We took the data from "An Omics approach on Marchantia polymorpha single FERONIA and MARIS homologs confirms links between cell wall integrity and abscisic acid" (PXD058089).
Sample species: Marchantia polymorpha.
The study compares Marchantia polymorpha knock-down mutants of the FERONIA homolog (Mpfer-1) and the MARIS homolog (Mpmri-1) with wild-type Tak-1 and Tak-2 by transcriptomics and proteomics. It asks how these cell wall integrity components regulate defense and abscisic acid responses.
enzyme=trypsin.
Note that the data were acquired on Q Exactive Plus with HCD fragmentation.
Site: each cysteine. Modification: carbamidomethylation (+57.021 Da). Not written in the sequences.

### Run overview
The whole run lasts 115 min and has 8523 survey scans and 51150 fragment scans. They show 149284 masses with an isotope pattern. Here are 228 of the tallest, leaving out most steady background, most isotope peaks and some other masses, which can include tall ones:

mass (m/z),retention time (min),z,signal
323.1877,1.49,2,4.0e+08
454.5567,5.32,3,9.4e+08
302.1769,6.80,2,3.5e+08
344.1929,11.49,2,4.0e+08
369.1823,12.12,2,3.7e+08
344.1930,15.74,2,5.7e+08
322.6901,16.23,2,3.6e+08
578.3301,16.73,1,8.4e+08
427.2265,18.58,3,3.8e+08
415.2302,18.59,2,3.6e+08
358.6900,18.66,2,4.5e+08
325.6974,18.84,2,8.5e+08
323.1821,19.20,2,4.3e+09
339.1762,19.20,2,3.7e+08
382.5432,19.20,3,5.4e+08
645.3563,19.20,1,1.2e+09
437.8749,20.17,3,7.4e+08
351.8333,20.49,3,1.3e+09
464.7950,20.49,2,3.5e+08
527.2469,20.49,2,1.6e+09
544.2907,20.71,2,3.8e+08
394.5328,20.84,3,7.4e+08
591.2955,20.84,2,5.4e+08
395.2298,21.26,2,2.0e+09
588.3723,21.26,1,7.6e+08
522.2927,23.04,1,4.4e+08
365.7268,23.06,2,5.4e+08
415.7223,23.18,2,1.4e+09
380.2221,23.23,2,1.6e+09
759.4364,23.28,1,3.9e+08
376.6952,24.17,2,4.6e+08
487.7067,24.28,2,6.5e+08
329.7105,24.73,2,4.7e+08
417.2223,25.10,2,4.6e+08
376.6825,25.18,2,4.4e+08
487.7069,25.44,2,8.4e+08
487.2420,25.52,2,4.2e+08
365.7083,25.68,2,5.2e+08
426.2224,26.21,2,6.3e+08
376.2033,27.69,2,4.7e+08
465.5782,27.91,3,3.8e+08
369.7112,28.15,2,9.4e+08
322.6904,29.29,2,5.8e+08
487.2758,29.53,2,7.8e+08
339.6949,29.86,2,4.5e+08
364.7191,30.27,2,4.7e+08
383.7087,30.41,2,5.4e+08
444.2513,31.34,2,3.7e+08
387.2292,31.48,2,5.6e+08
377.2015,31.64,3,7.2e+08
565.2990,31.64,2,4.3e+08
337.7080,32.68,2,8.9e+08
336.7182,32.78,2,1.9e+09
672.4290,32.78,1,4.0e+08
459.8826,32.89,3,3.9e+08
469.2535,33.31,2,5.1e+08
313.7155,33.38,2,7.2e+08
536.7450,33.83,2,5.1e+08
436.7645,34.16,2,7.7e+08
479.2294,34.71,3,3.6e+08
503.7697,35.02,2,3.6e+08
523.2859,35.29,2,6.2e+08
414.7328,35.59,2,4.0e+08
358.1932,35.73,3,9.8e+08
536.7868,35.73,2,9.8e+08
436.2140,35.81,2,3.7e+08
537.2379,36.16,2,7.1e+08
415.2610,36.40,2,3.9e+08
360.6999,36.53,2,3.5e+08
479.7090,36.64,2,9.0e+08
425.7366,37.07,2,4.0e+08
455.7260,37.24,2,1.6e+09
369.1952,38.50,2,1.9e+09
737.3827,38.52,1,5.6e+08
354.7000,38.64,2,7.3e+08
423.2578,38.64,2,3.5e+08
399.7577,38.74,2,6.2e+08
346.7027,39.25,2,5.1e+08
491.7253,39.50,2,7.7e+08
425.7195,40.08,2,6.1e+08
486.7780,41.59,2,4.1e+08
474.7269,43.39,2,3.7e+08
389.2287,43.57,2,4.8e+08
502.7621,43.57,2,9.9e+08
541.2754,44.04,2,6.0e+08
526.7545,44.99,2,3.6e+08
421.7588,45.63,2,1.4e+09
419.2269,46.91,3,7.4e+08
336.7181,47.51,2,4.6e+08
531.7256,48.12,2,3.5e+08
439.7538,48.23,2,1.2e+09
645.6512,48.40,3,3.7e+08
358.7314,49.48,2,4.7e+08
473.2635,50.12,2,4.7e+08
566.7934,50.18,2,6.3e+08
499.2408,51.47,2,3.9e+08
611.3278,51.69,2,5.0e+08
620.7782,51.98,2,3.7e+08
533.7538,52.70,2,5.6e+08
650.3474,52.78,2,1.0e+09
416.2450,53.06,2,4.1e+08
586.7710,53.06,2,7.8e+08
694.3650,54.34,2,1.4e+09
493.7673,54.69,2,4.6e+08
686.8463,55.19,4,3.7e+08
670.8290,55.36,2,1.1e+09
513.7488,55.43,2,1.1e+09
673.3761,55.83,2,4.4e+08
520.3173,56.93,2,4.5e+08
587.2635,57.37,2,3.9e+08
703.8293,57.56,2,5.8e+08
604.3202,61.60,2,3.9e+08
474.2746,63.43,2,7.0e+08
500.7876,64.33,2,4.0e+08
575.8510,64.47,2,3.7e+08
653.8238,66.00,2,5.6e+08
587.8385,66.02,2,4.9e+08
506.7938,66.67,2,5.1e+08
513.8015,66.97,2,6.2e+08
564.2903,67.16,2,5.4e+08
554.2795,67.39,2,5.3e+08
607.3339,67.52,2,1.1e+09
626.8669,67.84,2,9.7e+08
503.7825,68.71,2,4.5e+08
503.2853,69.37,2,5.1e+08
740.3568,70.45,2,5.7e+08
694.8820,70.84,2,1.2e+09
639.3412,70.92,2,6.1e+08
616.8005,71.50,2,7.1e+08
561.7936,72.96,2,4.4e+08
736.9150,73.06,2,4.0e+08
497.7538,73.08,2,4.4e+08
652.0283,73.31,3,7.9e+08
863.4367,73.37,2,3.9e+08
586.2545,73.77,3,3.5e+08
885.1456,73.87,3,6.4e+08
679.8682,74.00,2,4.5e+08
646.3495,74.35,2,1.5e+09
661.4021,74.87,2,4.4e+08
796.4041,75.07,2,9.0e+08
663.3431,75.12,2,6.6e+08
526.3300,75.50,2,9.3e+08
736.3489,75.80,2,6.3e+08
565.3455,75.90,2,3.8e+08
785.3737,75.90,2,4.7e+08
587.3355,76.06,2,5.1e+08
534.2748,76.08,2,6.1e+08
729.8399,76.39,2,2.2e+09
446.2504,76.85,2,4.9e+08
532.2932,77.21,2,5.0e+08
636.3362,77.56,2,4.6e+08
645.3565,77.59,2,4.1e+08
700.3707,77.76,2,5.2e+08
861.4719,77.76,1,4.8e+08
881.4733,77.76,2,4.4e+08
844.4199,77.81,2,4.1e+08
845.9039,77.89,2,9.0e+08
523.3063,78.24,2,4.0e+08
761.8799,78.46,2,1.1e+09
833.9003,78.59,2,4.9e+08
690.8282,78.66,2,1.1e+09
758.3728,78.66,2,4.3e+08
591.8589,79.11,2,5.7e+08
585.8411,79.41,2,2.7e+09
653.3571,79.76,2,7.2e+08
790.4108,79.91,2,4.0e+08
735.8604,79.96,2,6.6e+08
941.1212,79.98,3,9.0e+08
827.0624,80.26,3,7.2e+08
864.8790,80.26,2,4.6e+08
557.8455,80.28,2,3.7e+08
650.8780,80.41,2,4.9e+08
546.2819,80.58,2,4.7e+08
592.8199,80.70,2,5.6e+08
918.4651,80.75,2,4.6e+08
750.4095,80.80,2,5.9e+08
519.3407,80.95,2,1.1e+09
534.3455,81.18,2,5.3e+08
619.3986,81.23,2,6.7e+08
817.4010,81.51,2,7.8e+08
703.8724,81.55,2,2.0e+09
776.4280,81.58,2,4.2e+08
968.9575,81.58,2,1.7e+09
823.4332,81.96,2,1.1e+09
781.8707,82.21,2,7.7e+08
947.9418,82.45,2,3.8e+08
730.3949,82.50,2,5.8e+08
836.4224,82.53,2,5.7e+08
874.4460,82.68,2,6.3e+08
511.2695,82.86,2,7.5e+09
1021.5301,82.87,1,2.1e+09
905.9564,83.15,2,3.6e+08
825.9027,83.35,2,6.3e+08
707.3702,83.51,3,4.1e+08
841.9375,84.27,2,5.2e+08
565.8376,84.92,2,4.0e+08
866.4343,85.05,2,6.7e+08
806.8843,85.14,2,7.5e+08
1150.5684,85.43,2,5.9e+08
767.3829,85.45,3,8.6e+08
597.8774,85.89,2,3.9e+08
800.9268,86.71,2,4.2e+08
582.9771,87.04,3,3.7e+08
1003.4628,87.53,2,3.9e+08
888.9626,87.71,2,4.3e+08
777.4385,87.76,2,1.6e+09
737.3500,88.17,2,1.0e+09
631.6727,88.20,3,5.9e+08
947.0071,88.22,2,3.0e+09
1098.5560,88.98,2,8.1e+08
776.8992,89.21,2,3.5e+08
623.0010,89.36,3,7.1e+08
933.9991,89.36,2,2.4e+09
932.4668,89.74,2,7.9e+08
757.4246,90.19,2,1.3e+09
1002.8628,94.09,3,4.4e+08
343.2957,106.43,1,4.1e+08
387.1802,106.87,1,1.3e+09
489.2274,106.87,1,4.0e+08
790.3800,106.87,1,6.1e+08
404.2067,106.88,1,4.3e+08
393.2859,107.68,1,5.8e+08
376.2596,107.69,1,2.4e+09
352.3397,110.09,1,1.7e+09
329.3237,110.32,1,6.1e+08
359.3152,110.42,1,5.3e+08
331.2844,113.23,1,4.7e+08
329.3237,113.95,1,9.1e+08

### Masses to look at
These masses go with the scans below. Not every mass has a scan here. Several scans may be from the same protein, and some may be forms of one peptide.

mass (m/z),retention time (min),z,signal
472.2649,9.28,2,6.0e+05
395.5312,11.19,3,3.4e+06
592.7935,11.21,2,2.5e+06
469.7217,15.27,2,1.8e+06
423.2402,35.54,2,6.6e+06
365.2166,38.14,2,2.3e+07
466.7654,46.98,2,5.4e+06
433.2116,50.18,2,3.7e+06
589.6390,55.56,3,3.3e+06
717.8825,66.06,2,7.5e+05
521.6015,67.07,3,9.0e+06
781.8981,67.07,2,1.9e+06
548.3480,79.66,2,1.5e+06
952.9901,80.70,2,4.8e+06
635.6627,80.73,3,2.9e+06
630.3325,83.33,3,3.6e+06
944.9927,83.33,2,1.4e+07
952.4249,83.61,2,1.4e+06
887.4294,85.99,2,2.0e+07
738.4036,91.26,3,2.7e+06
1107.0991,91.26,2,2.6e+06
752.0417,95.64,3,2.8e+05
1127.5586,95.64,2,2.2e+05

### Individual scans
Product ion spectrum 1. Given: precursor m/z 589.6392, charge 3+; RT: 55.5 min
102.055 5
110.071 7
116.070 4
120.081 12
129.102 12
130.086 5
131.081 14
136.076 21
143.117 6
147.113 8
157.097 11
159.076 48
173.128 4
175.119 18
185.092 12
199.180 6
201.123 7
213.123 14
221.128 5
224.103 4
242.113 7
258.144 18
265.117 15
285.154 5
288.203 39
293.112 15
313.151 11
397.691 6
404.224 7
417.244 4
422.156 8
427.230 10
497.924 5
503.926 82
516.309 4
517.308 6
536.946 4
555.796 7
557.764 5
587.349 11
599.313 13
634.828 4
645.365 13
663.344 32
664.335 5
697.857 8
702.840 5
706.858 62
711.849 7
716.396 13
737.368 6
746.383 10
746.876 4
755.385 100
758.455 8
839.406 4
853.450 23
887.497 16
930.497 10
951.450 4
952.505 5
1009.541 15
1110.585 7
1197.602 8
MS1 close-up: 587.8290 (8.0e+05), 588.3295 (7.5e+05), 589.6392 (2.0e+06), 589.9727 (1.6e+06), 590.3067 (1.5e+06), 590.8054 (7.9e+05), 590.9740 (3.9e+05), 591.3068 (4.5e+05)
Interpretation: SAVPSGASTGVHEAVELR, 99%
Fragment matches: imm. E = 102.06 | imm. H = 110.07 | int(GV-CO) = 129.10 | a2 = 131.08 | int(GV) = 157.10 | b2 = 159.08 | y1 = 175.12 | int(PS) = 185.09 | int(PSG-H2O) = 224.10 | int(PSG) = 242.11 | b3 = 258.14 | y2 = 288.20 | int(PSGA) = 313.15 | y3 = 417.24 | y7++ = 427.23 | y15+++ = 503.93 | y4 = 516.31 | y16+++ = 536.95 | y10++ = 555.80 | y5 = 587.35 | y11++ = 599.31 | y12++ = 634.83 | y13++ = 663.34 | y14-H2O++ = 697.86 | y14++ = 706.86 | y6 = 716.40 | y15-H2O++ = 746.38 | y15-NH3++ = 746.88 | y15++ = 755.39 | y7 = 853.45 | y9 = 1009.54 | y10 = 1110.59
Probable co-eluting peptide: YEELQITAGR (2+, m/z 590.30): b2 = 293.11 | y4 = 404.22 | b3 = 422.16 | y5 = 517.31 | y6 = 645.37 | y7 = 758.46 | y8 = 887.50

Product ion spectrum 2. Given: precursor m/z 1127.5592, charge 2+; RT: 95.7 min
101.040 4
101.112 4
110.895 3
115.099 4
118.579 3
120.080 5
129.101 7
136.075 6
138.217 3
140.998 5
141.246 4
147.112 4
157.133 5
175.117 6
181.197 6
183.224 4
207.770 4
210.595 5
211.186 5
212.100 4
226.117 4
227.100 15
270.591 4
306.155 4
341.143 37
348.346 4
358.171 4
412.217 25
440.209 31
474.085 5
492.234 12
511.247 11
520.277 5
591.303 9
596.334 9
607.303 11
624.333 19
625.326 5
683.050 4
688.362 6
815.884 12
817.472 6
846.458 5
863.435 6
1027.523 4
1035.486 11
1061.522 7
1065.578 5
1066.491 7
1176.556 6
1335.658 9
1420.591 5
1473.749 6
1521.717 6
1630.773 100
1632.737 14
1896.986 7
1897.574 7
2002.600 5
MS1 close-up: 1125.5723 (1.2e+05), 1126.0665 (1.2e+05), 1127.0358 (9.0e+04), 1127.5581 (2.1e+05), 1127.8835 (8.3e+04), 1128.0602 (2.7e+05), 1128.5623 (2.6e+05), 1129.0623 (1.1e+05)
Interpretation: ALPENVPLDEDEDLIVWMR, 90%
Fragment matches: a2 = 157.13 | y1 = 175.12 | y2 = 306.16 | int(PEN) = 341.14 | int(PENV) = 440.21 | y3 = 492.23 | y4 = 591.30 | a6 = 596.33 | b6-NH3 = 607.30 | b6 = 624.33 | y13++ = 815.88 | y6 = 817.47 | y17++ = 1035.49 | b10-NH3 = 1061.52 | y9 = 1176.56 | b13-NH3 = 1420.59 | y13 = 1630.77

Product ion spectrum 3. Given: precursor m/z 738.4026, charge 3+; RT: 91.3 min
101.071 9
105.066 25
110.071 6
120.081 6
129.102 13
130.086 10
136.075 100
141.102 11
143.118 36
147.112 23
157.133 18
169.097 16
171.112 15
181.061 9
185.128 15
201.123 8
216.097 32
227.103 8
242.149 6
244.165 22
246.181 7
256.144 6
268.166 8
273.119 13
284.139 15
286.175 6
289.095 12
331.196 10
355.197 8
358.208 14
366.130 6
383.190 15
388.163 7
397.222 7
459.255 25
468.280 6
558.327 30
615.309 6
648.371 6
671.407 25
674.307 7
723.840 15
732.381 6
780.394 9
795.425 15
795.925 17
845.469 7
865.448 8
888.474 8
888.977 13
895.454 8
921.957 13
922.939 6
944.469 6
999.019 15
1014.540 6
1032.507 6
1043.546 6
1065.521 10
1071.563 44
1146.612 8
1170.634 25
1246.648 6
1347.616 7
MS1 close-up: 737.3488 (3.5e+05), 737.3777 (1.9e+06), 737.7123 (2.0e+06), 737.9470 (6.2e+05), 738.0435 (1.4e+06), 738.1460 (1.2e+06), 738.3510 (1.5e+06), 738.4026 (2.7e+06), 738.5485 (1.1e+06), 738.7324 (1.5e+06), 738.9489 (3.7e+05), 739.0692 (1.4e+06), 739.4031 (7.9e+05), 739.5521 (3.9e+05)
Interpretation: ALTSLGICQVVGDDLLVTNPK, 99%
Fragment matches: imm. Q = 101.07 | y1-H2O = 129.10 | y1-NH3 = 130.09 | y1 = 147.11 | a2 = 157.13 | b2 = 185.13 | y2 = 244.17 | b3-H2O = 268.17 | b3 = 286.18 | b4-H2O = 355.20 | y3 = 358.21 | int(CQV) = 388.16 | y4 = 459.26 | b5-H2O = 468.28 | y5 = 558.33 | y6 = 671.41 | y9 = 1014.54 | b10 = 1043.55 | y10 = 1071.56 | y11 = 1170.63

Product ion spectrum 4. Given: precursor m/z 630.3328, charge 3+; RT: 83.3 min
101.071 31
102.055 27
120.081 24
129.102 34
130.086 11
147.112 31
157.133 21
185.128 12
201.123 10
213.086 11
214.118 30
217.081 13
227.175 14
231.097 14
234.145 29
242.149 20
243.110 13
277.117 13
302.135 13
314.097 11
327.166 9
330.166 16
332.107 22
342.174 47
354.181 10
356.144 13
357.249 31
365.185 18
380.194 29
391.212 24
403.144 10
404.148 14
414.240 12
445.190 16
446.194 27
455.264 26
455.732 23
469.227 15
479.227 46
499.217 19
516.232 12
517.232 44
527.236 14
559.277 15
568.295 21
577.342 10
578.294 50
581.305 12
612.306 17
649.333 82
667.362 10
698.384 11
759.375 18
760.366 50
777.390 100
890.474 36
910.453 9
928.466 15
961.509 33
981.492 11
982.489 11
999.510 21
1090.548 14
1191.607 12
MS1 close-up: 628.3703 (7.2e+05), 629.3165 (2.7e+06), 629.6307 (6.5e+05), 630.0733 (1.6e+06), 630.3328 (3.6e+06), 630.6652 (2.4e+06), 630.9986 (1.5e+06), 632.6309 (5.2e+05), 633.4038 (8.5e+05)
Interpretation: VNQIGSVTEAIQAVNMSK, 99%
Fragment matches: imm. Q = 101.07 | imm. E = 102.06 | y1-H2O = 129.10 | y1-NH3 = 130.09 | y1 = 147.11 | int(AI-CO) = 157.13 | int(AI) = 185.13 | int(VT) = 201.12 | int(TE-H2O) = 213.09 | b2 = 214.12 | int(TE) = 231.10 | y2 = 234.15 | int(QI) = 242.15 | int(NQ) = 243.11 | int(TEA) = 302.14 | int(VTE) = 330.17 | b3 = 342.17 | y3 = 365.19 | y7-H2O++ = 380.19 | b4 = 455.26 | y4 = 479.23 | y5 = 578.29 | b6-H2O = 581.31 | y6 = 649.33 | b7 = 698.38 | y7-H2O = 759.38 | y7-NH3 = 760.37 | y7 = 777.39 | y8 = 890.47 | b9-H2O = 910.45 | b9 = 928.47 | y9 = 961.51 | b10-H2O = 981.49 | b10-NH3 = 982.49 | b10 = 999.51 | y10 = 1090.55 | y11 = 1191.61

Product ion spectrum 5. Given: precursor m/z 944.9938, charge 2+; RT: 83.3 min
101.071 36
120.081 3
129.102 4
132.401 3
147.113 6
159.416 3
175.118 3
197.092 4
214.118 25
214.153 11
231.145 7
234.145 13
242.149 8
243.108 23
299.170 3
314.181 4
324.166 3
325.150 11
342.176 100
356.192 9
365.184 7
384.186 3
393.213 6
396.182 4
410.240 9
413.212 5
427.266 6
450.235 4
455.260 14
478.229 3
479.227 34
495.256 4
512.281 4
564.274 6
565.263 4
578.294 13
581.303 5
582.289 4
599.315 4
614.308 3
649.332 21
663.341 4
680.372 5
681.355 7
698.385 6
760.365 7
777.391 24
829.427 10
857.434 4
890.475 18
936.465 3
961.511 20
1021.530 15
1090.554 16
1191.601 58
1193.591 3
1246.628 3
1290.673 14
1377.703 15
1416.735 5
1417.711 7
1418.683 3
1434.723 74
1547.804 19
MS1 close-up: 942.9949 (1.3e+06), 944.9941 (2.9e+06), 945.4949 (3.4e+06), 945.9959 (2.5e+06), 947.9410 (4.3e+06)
Same neutral mass as scan 4, in a different charge state and at about the same time. Recurring here: that scan's y4, y5, y6, y7, y8, y9, y10 and y11.
Interpretation: VNQIGSVTEAIQAVNMSK, 99%
Fragment matches: imm. Q = 101.07 | y1-H2O = 129.10 | y1 = 147.11 | b2-NH3 = 197.09 | b2 = 214.12 | int(QI-CO) = 214.15 | y2 = 234.15 | int(QI) = 242.15 | int(NQ) = 243.11 | int(QIG) = 299.17 | a3 = 314.18 | b3-H2O = 324.17 | b3-NH3 = 325.15 | b3 = 342.18 | int(NQI) = 356.19 | y3 = 365.18 | int(NQIG) = 413.21 | a4 = 427.27 | b4 = 455.26 | y4 = 479.23 | b5-NH3 = 495.26 | b5 = 512.28 | y5 = 578.29 | b6-H2O = 581.30 | b6-NH3 = 582.29 | b6 = 599.32 | y6 = 649.33 | b7-H2O = 680.37 | b7-NH3 = 681.36 | b7 = 698.39 | y7-NH3 = 760.37 | y7 = 777.39 | y16-H2O++ = 829.43 | y8 = 890.48 | y9 = 961.51 | y10 = 1090.55 | y11 = 1191.60 | y12 = 1290.67 | y13 = 1377.70 | y14 = 1434.72 | y15 = 1547.80

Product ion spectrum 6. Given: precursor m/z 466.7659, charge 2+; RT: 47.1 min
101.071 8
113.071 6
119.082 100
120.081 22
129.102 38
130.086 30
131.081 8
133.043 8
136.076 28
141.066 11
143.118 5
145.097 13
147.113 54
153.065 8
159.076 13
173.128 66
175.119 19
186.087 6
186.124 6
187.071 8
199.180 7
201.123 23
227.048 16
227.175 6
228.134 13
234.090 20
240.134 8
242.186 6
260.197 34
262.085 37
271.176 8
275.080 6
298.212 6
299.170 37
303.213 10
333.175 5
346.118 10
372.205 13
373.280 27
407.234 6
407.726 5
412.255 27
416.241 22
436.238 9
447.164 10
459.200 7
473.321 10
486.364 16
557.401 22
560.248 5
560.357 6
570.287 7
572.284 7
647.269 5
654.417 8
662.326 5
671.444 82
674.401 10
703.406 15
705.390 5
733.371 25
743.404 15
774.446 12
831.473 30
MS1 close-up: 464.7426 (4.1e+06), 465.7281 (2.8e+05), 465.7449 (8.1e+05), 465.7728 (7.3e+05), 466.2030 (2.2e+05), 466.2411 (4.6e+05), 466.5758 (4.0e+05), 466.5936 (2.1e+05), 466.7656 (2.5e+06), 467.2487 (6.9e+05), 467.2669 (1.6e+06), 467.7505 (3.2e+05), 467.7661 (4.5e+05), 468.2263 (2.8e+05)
Interpretation: TCNALLLK, 99%
Fragment matches: y1-H2O = 129.10 | y1-NH3 = 130.09 | imm. C(cam) = 133.04 | y1 = 147.11 | a2 = 234.09 | y2-H2O = 242.19 | y2 = 260.20 | b2 = 262.09 | int(ALL) = 298.21 | int(NAL) = 299.17 | int(CNA) = 346.12 | y3 = 373.28 | y7-NH3++ = 407.73 | int(NALL) = 412.26 | y7++ = 416.24 | b4 = 447.16 | int(CNAL) = 459.20 | y4 = 486.36 | y5 = 557.40 | b5 = 560.25 | y6-NH3 = 654.42 | y6 = 671.44 | y7 = 831.47

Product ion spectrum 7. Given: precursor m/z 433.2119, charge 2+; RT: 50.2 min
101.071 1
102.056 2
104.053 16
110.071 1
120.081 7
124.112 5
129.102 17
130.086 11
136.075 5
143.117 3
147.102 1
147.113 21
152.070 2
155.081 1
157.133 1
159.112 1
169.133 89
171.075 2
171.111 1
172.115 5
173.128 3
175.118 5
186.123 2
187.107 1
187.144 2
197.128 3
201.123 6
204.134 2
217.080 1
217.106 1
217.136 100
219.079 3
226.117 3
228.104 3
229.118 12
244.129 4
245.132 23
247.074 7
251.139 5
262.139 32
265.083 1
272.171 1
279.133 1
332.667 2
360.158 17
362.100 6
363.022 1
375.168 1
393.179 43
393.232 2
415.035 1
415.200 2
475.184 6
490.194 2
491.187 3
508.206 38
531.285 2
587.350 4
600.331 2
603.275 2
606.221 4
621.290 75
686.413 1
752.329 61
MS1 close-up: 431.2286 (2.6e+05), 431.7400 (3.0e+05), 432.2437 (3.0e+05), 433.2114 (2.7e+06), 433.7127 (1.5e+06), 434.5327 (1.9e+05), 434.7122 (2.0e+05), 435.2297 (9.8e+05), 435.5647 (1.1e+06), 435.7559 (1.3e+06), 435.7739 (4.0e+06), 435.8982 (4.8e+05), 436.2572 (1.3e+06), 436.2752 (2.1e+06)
Interpretation: IMIDMDK, 99%
Fragment matches: imm. M = 104.05 | y1-H2O = 129.10 | y1-NH3 = 130.09 | y1 = 147.11 | int(ID-CO) = 201.12 | a2 = 217.14 | int(DM-CO) = 219.08 | int(ID) = 229.12 | y2-H2O = 244.13 | b2 = 245.13 | int(DM) = 247.07 | y2 = 262.14 | int(MID) = 360.16 | int(DMD) = 362.10 | y3-H2O = 375.17 | y3 = 393.18 | int(IDMD) = 475.18 | y4-H2O = 490.19 | y4 = 508.21 | y5-H2O = 603.28 | y5 = 621.29 | y6 = 752.33

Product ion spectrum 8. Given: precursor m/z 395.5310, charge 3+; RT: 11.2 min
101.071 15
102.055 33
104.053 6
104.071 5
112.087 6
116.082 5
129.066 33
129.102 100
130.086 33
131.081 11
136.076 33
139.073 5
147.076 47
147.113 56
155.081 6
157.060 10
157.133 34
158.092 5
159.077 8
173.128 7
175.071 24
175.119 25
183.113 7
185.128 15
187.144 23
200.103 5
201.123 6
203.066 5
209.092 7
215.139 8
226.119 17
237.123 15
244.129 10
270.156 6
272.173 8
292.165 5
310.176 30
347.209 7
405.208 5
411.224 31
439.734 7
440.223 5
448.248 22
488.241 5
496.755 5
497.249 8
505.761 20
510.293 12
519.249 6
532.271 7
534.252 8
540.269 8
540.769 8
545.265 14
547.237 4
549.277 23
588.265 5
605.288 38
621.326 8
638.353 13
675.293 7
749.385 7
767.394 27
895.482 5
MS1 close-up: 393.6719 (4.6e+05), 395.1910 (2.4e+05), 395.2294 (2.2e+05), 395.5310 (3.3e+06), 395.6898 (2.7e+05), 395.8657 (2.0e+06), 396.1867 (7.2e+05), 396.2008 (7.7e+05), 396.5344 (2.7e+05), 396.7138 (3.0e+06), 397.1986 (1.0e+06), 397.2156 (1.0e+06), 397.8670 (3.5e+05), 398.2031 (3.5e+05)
Interpretation: SSDKEQVTYK, 99%
Fragment matches: imm. Q = 101.07 | imm. E = 102.06 | y1-H2O = 129.10 | y1-NH3 = 130.09 | imm. Y = 136.08 | a2 = 147.08 | y1 = 147.11 | b2-H2O = 157.06 | int(VT-CO) = 173.13 | b2 = 175.07 | int(VT-H2O) = 183.11 | int(VT) = 201.12 | int(SD) = 203.07 | int(DK) = 244.13 | y2-H2O = 292.17 | y2 = 310.18 | y3 = 411.22 | y7-NH3++ = 439.73 | y7++ = 448.25 | y8-H2O++ = 496.76 | y8-NH3++ = 497.25 | y8++ = 505.76 | y4 = 510.29 | y9-H2O++ = 540.27 | y9-NH3++ = 540.77 | b5 = 547.24 | y9++ = 549.28 | y5-NH3 = 621.33 | y5 = 638.35 | b6 = 675.29 | y6-H2O = 749.39 | y6 = 767.39 | y7 = 895.48

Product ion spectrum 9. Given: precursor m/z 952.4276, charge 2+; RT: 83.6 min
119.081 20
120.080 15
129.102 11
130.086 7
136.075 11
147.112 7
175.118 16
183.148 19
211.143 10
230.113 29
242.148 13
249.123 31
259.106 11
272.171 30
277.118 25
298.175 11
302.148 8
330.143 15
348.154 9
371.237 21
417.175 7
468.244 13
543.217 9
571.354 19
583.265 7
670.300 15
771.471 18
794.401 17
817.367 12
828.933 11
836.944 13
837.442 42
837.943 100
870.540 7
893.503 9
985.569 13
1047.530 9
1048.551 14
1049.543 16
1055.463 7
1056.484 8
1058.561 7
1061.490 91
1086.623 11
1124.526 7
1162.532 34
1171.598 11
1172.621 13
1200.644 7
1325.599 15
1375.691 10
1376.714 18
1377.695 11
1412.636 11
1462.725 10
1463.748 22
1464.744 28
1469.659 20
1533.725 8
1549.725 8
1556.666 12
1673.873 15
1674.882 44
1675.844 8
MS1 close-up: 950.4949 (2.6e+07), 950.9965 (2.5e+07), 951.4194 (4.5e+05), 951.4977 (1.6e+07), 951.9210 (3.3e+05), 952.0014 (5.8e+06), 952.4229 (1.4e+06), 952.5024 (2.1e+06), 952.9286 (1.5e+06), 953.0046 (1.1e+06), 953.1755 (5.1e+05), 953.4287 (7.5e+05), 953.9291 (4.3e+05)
Interpretation: EFASGSYTPFFSDSYAK, 99%
Fragment matches: imm. F = 120.08 | y1-H2O = 129.10 | y1-NH3 = 130.09 | imm. Y = 136.08 | y1 = 147.11 | a2 = 249.12 | b2-H2O = 259.11 | b2 = 277.12 | b3-H2O = 330.14 | b3 = 348.15 | b4-H2O = 417.18 | y4 = 468.24 | y5 = 583.27 | y6 = 670.30 | y7 = 817.37 | y9 = 1061.49 | y10 = 1162.53 | y11 = 1325.60 | y12 = 1412.64 | y13 = 1469.66 | y14 = 1556.67

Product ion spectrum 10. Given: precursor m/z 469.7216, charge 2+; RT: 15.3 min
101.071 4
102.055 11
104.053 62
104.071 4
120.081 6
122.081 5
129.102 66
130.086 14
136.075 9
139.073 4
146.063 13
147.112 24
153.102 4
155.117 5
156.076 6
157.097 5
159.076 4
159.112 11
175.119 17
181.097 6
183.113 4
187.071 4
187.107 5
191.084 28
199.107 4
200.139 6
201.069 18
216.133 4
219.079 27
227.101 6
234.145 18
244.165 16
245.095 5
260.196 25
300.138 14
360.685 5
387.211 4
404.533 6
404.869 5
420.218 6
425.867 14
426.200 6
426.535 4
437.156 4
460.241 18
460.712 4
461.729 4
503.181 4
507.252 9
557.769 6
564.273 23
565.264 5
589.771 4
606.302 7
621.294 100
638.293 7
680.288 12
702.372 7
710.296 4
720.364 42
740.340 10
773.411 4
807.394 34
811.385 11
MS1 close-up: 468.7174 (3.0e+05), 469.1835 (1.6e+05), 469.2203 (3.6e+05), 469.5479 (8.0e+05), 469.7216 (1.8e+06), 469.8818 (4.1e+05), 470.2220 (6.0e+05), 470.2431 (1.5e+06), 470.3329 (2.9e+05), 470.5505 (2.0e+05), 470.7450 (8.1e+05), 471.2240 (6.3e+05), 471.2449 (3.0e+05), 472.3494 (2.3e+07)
Interpretation: MSVGGSASSR, 99%
Fragment matches: imm. M = 104.05 | int(VG-CO) = 129.10 | int(VG) = 157.10 | int(SA) = 159.08 | int(SV-CO) = 159.11 | y1 = 175.12 | int(SV) = 187.11 | a2 = 191.08 | b2-H2O = 201.07 | b2 = 219.08 | b3-H2O = 300.14 | y8++ = 360.69 | y4 = 420.22 | p-H2O++ = 460.71 | y5 = 507.25 | y6 = 564.27 | y7 = 621.29 | y8 = 720.36 | y9 = 807.39

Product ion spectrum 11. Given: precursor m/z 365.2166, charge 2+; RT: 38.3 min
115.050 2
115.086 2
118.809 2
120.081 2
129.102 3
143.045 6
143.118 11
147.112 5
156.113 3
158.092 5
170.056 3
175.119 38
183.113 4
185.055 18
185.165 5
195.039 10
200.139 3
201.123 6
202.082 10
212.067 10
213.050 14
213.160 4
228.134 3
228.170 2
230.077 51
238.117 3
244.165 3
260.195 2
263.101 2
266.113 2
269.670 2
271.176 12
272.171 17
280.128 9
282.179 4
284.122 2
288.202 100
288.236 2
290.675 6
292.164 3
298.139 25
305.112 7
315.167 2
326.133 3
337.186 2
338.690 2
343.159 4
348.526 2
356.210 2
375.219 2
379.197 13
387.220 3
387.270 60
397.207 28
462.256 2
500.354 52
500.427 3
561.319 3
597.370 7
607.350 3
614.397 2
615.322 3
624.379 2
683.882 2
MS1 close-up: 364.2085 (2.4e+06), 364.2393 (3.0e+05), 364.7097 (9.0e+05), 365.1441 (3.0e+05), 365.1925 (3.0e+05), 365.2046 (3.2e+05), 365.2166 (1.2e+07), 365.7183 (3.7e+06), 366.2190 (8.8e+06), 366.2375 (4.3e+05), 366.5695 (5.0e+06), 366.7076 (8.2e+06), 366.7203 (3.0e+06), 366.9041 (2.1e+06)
Interpretation: LGGDVLR, 75%
Fragment matches: a2 = 143.12 | y1-NH3 = 158.09 | y1 = 175.12 | a3 = 200.14 | b3 = 228.13 | int(GGD) = 230.08 | y2-NH3 = 271.18 | y2 = 288.20 | a4 = 315.17 | b4 = 343.16 | p-H2O++ = 356.21 | y3 = 387.27

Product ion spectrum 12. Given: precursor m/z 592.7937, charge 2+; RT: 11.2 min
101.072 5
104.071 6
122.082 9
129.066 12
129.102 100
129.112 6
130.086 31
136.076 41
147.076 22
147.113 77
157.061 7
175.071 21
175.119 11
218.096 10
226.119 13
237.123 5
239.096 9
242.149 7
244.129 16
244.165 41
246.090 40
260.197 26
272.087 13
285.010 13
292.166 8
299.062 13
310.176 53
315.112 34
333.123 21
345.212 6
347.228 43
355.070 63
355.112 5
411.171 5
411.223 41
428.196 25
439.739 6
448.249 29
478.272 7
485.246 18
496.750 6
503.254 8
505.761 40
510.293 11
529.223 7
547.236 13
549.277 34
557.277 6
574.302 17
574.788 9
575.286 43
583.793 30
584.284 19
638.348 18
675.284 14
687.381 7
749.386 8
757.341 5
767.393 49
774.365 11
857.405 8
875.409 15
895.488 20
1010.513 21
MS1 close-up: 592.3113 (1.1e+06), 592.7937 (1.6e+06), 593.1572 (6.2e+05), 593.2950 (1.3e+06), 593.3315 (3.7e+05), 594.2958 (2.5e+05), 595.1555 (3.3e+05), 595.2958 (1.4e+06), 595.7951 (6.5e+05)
The same neutral mass as scan 8, at another charge and at about the same time. The peaks in common include scan 8's y3, y4, y5, y6, y7, y7++, y8++ and y9++.
Interpretation: SSDKEQVTYK, 99%
Fragment matches: imm. Q = 101.07 | y1-H2O = 129.10 | y1-NH3 = 130.09 | imm. Y = 136.08 | a2 = 147.08 | y1 = 147.11 | b2-H2O = 157.06 | b2 = 175.07 | int(DK) = 244.13 | b3-H2O = 272.09 | y2-H2O = 292.17 | y2 = 310.18 | y3 = 411.22 | y7-NH3++ = 439.74 | y7++ = 448.25 | y8++ = 505.76 | y4 = 510.29 | b5-H2O = 529.22 | b5 = 547.24 | y9++ = 549.28 | p-H2O++ = 583.79 | p-NH3++ = 584.28 | y5 = 638.35 | y6-H2O = 749.39 | b7-NH3 = 757.34 | y6 = 767.39 | b7 = 774.37 | b8-H2O = 857.41 | b8 = 875.41 | y7 = 895.49 | y8 = 1010.51

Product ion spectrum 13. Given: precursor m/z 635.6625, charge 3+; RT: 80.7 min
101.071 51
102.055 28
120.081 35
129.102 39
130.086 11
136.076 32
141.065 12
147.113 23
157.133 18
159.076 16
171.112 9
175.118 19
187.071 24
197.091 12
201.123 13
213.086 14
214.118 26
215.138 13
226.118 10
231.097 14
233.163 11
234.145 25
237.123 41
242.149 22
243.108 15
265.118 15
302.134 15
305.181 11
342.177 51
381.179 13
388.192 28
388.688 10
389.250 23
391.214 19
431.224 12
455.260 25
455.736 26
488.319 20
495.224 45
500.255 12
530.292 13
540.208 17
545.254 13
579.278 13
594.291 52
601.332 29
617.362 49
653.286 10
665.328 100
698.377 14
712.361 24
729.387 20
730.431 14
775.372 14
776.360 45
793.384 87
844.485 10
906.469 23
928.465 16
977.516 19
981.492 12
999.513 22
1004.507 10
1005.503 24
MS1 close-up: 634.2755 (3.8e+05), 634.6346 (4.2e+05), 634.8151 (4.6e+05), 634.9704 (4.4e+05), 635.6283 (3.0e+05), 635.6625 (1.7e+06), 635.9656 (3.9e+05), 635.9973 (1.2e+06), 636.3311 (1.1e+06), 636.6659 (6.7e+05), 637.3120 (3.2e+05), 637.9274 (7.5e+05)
Against scan 4, this peptide measures about 15.99 Da heavier. Recurring here: scan 4's b2, b3, b4, b7, b9, b10, y1 and y2. Shifted by that mass: scan 4's y3 to 381.18, y4 to 495.22, y5 to 594.29, y6 to 665.33, y7 to 793.38.
Interpretation: VNQIGSVTEAIQAVNM[Oxidation]SK, 99%
Fragment matches: imm. Q = 101.07 | imm. E = 102.06 | y1-H2O = 129.10 | y1-NH3 = 130.09 | y1 = 147.11 | int(IG) = 171.11 | b2-NH3 = 197.09 | int(VT) = 201.12 | int(TE-H2O) = 213.09 | b2 = 214.12 | int(TE) = 231.10 | y2 = 234.15 | int(QI) = 242.15 | int(NQ) = 243.11 | int(TEA) = 302.13 | b3 = 342.18 | y3 = 381.18 | y7-H2O++ = 388.19 | y7-NH3++ = 388.69 | y4-CH4SO = 431.22 | b4 = 455.26 | y4 = 495.22 | y5-CH4SO = 530.29 | y5 = 594.29 | y6-CH4SO = 601.33 | y6 = 665.33 | b7 = 698.38 | y7-CH4SO = 729.39 | y7-H2O = 775.37 | y7-NH3 = 776.36 | y7 = 793.38 | y8 = 906.47 | b9 = 928.47 | y9 = 977.52 | b10-H2O = 981.49 | b10 = 999.51

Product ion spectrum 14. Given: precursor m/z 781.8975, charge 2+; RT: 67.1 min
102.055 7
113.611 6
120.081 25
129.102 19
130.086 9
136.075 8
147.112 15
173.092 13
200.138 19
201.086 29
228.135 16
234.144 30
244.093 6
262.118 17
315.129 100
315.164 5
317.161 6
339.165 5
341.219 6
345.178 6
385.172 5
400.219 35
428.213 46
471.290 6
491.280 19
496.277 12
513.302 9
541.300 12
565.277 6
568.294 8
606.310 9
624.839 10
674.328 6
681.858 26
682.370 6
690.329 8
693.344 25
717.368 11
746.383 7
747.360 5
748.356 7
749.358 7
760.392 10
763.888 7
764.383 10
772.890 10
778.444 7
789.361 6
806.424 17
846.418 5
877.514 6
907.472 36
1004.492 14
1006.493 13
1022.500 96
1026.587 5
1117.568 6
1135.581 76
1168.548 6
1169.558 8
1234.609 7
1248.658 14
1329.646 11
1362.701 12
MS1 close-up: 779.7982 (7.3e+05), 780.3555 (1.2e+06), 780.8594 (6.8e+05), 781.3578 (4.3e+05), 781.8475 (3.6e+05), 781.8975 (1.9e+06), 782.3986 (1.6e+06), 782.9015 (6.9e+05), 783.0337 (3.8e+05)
Interpretation: AENLLDTLSDKESK, 99%
Fragment matches: imm. E = 102.06 | y1-H2O = 129.10 | y1-NH3 = 130.09 | y1 = 147.11 | a2 = 173.09 | int(NL-CO) = 200.14 | b2 = 201.09 | int(NL) = 228.14 | y2 = 234.14 | int(EN) = 244.09 | b3 = 315.13 | int(NLL) = 341.22 | y3-H2O = 345.18 | a4 = 400.22 | b4 = 428.21 | y4 = 491.28 | a5 = 513.30 | b5 = 541.30 | y10++ = 568.29 | y5 = 606.31 | y11++ = 624.84 | y12++ = 681.86 | y6 = 693.34 | y13++ = 746.38 | p-H2O++ = 772.89 | y7 = 806.42 | y8 = 907.47 | y9-H2O = 1004.49 | y9 = 1022.50 | y10-H2O = 1117.57 | y10 = 1135.58 | y11 = 1248.66 | b12 = 1329.65 | y12 = 1362.70

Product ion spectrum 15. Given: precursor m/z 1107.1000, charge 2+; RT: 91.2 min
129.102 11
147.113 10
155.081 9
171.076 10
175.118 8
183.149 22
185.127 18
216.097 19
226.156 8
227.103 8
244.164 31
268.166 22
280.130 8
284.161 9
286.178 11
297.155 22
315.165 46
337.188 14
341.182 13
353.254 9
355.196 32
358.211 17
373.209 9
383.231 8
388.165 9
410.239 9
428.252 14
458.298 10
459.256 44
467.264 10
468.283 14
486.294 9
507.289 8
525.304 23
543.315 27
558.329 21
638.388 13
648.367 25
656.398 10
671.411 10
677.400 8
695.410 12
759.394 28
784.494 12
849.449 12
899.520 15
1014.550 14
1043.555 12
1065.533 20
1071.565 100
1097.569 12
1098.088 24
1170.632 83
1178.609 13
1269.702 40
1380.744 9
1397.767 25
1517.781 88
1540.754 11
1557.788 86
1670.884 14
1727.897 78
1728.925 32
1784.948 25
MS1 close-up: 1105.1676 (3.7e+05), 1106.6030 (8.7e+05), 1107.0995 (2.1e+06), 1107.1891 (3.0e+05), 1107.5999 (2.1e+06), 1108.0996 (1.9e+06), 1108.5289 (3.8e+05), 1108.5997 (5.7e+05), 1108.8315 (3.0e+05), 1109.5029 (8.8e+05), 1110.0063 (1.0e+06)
Same neutral mass as scan 3, in a different charge state and at about the same time. Shared peaks include scan 3's y2, y3, y4, y5, y6, y9, y10 and y11.
Interpretation: ALTSLGICQVVGDDLLVTNPK, 99%
Fragment matches: y1-H2O = 129.10 | y1 = 147.11 | b2 = 185.13 | int(TN) = 216.10 | y2-H2O = 226.16 | y2 = 244.16 | b3-H2O = 268.17 | b3 = 286.18 | int(VTN-H2O) = 297.16 | int(VTN) = 315.17 | y3-NH3 = 341.18 | b4-H2O = 355.20 | y3 = 358.21 | b4 = 373.21 | int(CQV) = 388.17 | int(LVTN) = 428.25 | a5 = 458.30 | y4 = 459.26 | b5-H2O = 468.28 | b5 = 486.29 | b6-H2O = 525.30 | b6 = 543.32 | y5 = 558.33 | b7-H2O = 638.39 | b7 = 656.40 | y6 = 671.41 | y7 = 784.49 | y8 = 899.52 | y9 = 1014.55 | b10 = 1043.56 | y10 = 1071.57 | p-H2O++ = 1098.09 | y11 = 1170.63 | y12 = 1269.70 | y13-NH3 = 1380.74 | y13 = 1397.77 | y14-NH3 = 1540.75 | y14 = 1557.79 | y15 = 1670.88 | y16 = 1727.90

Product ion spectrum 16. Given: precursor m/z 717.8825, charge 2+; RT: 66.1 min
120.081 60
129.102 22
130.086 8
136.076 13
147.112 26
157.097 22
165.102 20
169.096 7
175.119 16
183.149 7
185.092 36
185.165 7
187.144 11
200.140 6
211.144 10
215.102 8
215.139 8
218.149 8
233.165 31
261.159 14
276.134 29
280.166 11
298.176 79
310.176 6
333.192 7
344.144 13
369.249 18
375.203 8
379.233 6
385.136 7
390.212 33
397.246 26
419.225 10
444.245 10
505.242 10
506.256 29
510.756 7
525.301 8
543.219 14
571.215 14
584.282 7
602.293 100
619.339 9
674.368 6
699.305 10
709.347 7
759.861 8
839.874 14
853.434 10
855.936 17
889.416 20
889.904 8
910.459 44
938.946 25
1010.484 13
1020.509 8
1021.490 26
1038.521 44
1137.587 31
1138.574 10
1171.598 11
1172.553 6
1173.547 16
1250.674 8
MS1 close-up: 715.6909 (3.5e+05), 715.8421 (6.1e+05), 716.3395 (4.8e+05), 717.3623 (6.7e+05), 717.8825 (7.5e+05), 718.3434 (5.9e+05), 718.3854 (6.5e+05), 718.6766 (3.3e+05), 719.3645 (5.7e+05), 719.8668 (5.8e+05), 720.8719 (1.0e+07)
Interpretation: SPLVQGSFISTNGK, 99%
Fragment matches: imm. F = 120.08 | y1-H2O = 129.10 | y1-NH3 = 130.09 | y1 = 147.11 | a2 = 157.10 | int(PL-CO) = 183.15 | b2 = 185.09 | int(PL) = 211.14 | int(FI-CO) = 233.17 | int(FI) = 261.16 | b3-H2O = 280.17 | b3 = 298.18 | a4 = 369.25 | b4-H2O = 379.23 | b4 = 397.25 | y4 = 419.23 | y5 = 506.26 | y10-H2O++ = 510.76 | b5 = 525.30 | y6 = 619.34 | y13++ = 674.37 | y8 = 853.43 | y9 = 910.46 | y10-H2O = 1020.51 | y10-NH3 = 1021.49 | y10 = 1038.52 | y11 = 1137.59 | y12 = 1250.67

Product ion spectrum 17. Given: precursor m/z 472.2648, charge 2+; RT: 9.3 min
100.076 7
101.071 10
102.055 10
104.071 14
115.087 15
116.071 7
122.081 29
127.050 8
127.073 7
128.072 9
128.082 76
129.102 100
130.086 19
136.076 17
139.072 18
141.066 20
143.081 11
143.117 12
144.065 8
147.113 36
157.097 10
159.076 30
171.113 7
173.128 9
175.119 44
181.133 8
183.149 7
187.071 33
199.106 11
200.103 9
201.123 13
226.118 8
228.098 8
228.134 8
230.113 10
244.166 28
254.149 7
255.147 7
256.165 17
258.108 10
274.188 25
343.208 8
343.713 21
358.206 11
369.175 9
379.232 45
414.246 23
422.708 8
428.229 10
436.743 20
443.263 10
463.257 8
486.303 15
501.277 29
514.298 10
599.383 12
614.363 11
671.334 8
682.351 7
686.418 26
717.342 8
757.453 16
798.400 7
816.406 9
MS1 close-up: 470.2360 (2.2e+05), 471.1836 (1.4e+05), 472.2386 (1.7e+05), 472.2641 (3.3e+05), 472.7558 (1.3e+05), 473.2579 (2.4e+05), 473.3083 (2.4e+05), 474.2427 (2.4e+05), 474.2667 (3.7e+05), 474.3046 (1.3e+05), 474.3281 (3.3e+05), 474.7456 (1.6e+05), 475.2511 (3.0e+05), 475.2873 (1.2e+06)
Interpretation: ADASLKNPK, 99%
Fragment matches: y1-H2O = 129.10 | y1-NH3 = 130.09 | y1 = 147.11 | a2 = 159.08 | b2 = 187.07 | a3 = 230.11 | y2 = 244.17 | b3 = 258.11 | y6++ = 343.71 | y3 = 358.21 | y7++ = 379.23 | y8-NH3++ = 428.23 | y8++ = 436.74 | int(SLKN) = 443.26 | p-H2O++ = 463.26 | y4 = 486.30 | y5 = 599.38 | b7-H2O = 682.35 | y6 = 686.42 | y7 = 757.45

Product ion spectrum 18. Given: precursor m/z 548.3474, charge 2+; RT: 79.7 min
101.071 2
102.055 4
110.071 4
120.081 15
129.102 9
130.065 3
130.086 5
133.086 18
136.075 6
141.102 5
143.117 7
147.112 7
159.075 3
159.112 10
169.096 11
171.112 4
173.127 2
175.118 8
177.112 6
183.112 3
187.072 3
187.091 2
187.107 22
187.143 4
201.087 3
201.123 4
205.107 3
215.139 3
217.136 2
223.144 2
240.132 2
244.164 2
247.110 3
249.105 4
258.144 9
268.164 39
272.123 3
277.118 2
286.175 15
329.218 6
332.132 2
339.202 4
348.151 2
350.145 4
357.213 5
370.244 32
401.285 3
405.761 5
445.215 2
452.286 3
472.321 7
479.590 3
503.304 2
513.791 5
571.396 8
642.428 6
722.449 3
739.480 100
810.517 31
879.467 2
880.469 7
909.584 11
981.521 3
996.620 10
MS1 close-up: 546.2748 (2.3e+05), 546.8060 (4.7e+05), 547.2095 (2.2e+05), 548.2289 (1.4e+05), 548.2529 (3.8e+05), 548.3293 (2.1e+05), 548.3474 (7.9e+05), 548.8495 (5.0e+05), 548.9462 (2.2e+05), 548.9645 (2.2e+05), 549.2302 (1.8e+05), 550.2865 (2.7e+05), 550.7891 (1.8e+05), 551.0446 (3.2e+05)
Interpretation: VSVAPAVALLR, 99%
Fragment matches: int(VA-CO) = 143.12 | a2 = 159.11 | b2-H2O = 169.10 | int(VA) = 171.11 | y1 = 175.12 | b2 = 187.11 | int(APA) = 240.13 | int(SVA) = 258.14 | b3-H2O = 268.16 | b3 = 286.18 | a4 = 329.22 | b4-H2O = 339.20 | b4 = 357.21 | y7++ = 370.24 | y3 = 401.29 | y8++ = 405.76 | int(PAVAL) = 452.29 | y4 = 472.32 | y5 = 571.40 | y6 = 642.43 | y7-NH3 = 722.45 | y7 = 739.48 | y8 = 810.52 | y9 = 909.58 | y10 = 996.62

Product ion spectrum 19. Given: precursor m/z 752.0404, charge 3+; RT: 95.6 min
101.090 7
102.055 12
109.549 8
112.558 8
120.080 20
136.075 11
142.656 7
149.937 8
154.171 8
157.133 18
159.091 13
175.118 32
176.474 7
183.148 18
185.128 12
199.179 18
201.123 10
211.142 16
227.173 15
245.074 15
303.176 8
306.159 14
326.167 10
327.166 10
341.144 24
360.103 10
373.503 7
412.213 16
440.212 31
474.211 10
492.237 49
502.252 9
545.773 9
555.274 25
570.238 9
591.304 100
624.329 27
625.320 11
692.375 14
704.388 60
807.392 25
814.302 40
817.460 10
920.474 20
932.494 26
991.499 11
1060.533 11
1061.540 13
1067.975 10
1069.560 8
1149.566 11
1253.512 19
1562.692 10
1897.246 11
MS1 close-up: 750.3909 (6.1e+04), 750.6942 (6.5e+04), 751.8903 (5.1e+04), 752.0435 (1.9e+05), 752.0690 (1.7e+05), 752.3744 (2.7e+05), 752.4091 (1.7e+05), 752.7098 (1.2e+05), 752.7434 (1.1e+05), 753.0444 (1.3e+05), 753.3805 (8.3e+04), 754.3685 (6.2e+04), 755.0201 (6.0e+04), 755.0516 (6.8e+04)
The same neutral mass as scan 2, at another charge and at about the same time. Shared peaks include scan 2's b6, y1, y2, y3 and y4.
Interpretation: ALPENVPLDEDEDLIVWMR, 99%
Fragment matches: imm. E = 102.06 | a2 = 157.13 | imm. W = 159.09 | y1 = 175.12 | int(LP-CO) = 183.15 | b2 = 185.13 | int(LI-CO) = 199.18 | int(LP) = 211.14 | int(LI) = 227.17 | int(DE) = 245.07 | y2 = 306.16 | int(PLD) = 326.17 | int(PEN) = 341.14 | int(DED) = 360.10 | int(PENV) = 440.21 | y3 = 492.24 | int(PLDED) = 570.24 | y4 = 591.30 | b6 = 624.33 | y5 = 704.39 | y7 = 932.49 | b10-H2O = 1060.53 | y8 = 1061.54

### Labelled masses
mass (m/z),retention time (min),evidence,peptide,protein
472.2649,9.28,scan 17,ADASLKNPK,Auxin transport protein BIG (A0A176VZX8)
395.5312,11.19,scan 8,SSDKEQVTYK,Auxin transport protein BIG (A0A176VZX8)
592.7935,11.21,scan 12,SSDKEQVTYK,Auxin transport protein BIG (A0A176VZX8)
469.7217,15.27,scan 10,MSVGGSASSR,Auxin transport protein BIG (A0A176VZX8)
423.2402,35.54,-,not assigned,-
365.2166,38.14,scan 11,LGGDVLR (uncertain),"Auxin transport protein BIG (A0A176VZX8), if the peptide is right"
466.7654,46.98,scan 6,TCNALLLK,phosphopyruvate hydratase (A0AAF6BVR8)
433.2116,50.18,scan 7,IMIDMDK,phosphopyruvate hydratase (A0AAF6BVR8)
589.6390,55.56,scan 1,SAVPSGASTGVHEAVELR,phosphopyruvate hydratase (A0AAF6BVR8)
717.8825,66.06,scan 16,SPLVQGSFISTNGK,Auxin transport protein BIG (A0A176VZX8)
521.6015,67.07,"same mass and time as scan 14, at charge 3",AENLLDTLSDKESK,Auxin transport protein BIG (A0A176VZX8)
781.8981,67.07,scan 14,AENLLDTLSDKESK,Auxin transport protein BIG (A0A176VZX8)
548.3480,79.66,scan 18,VSVAPAVALLR,Auxin transport protein BIG (A0A176VZX8)
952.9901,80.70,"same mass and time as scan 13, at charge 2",VNQIGSVTEAIQAVNM[Oxidation]SK,phosphopyruvate hydratase (A0AAF6BVR8)
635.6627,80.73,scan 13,VNQIGSVTEAIQAVNM[Oxidation]SK,phosphopyruvate hydratase (A0AAF6BVR8)
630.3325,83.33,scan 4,VNQIGSVTEAIQAVNMSK,phosphopyruvate hydratase (A0AAF6BVR8)
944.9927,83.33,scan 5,VNQIGSVTEAIQAVNMSK,phosphopyruvate hydratase (A0AAF6BVR8)
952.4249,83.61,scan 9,EFASGSYTPFFSDSYAK,Auxin transport protein BIG (A0A176VZX8)
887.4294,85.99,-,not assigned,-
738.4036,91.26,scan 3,ALTSLGICQVVGDDLLVTNPK,phosphopyruvate hydratase (A0AAF6BVR8)
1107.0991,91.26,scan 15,ALTSLGICQVVGDDLLVTNPK,phosphopyruvate hydratase (A0AAF6BVR8)
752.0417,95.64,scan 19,ALPENVPLDEDEDLIVWMR,ALA-interacting subunit (A0AAF6BZC4)
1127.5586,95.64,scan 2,ALPENVPLDEDEDLIVWMR,ALA-interacting subunit (A0AAF6BZC4)

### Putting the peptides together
- Scans 1, 3, 4, 5, 6, 7, 13 and 15: 5 peptides of phosphopyruvate hydratase (Mp_7g03450, A0AAF6BVR8). These scans cover residues 77-94, 135-141, 350-370 and 380-405 of its 493 residues.
- Scans 8, 9, 10, 12, 14, 16, 17 and 18: 7 peptides of Auxin transport protein BIG (AXG93_4324s1370, A0A176VZX8). These scans cover residues 2506-2515, 2601-2611, 3009-3025, 3059-3068, 3950-3963, 4737-4750 and 4881-4889 of its 5254 residues. Scan 11 may belong here too.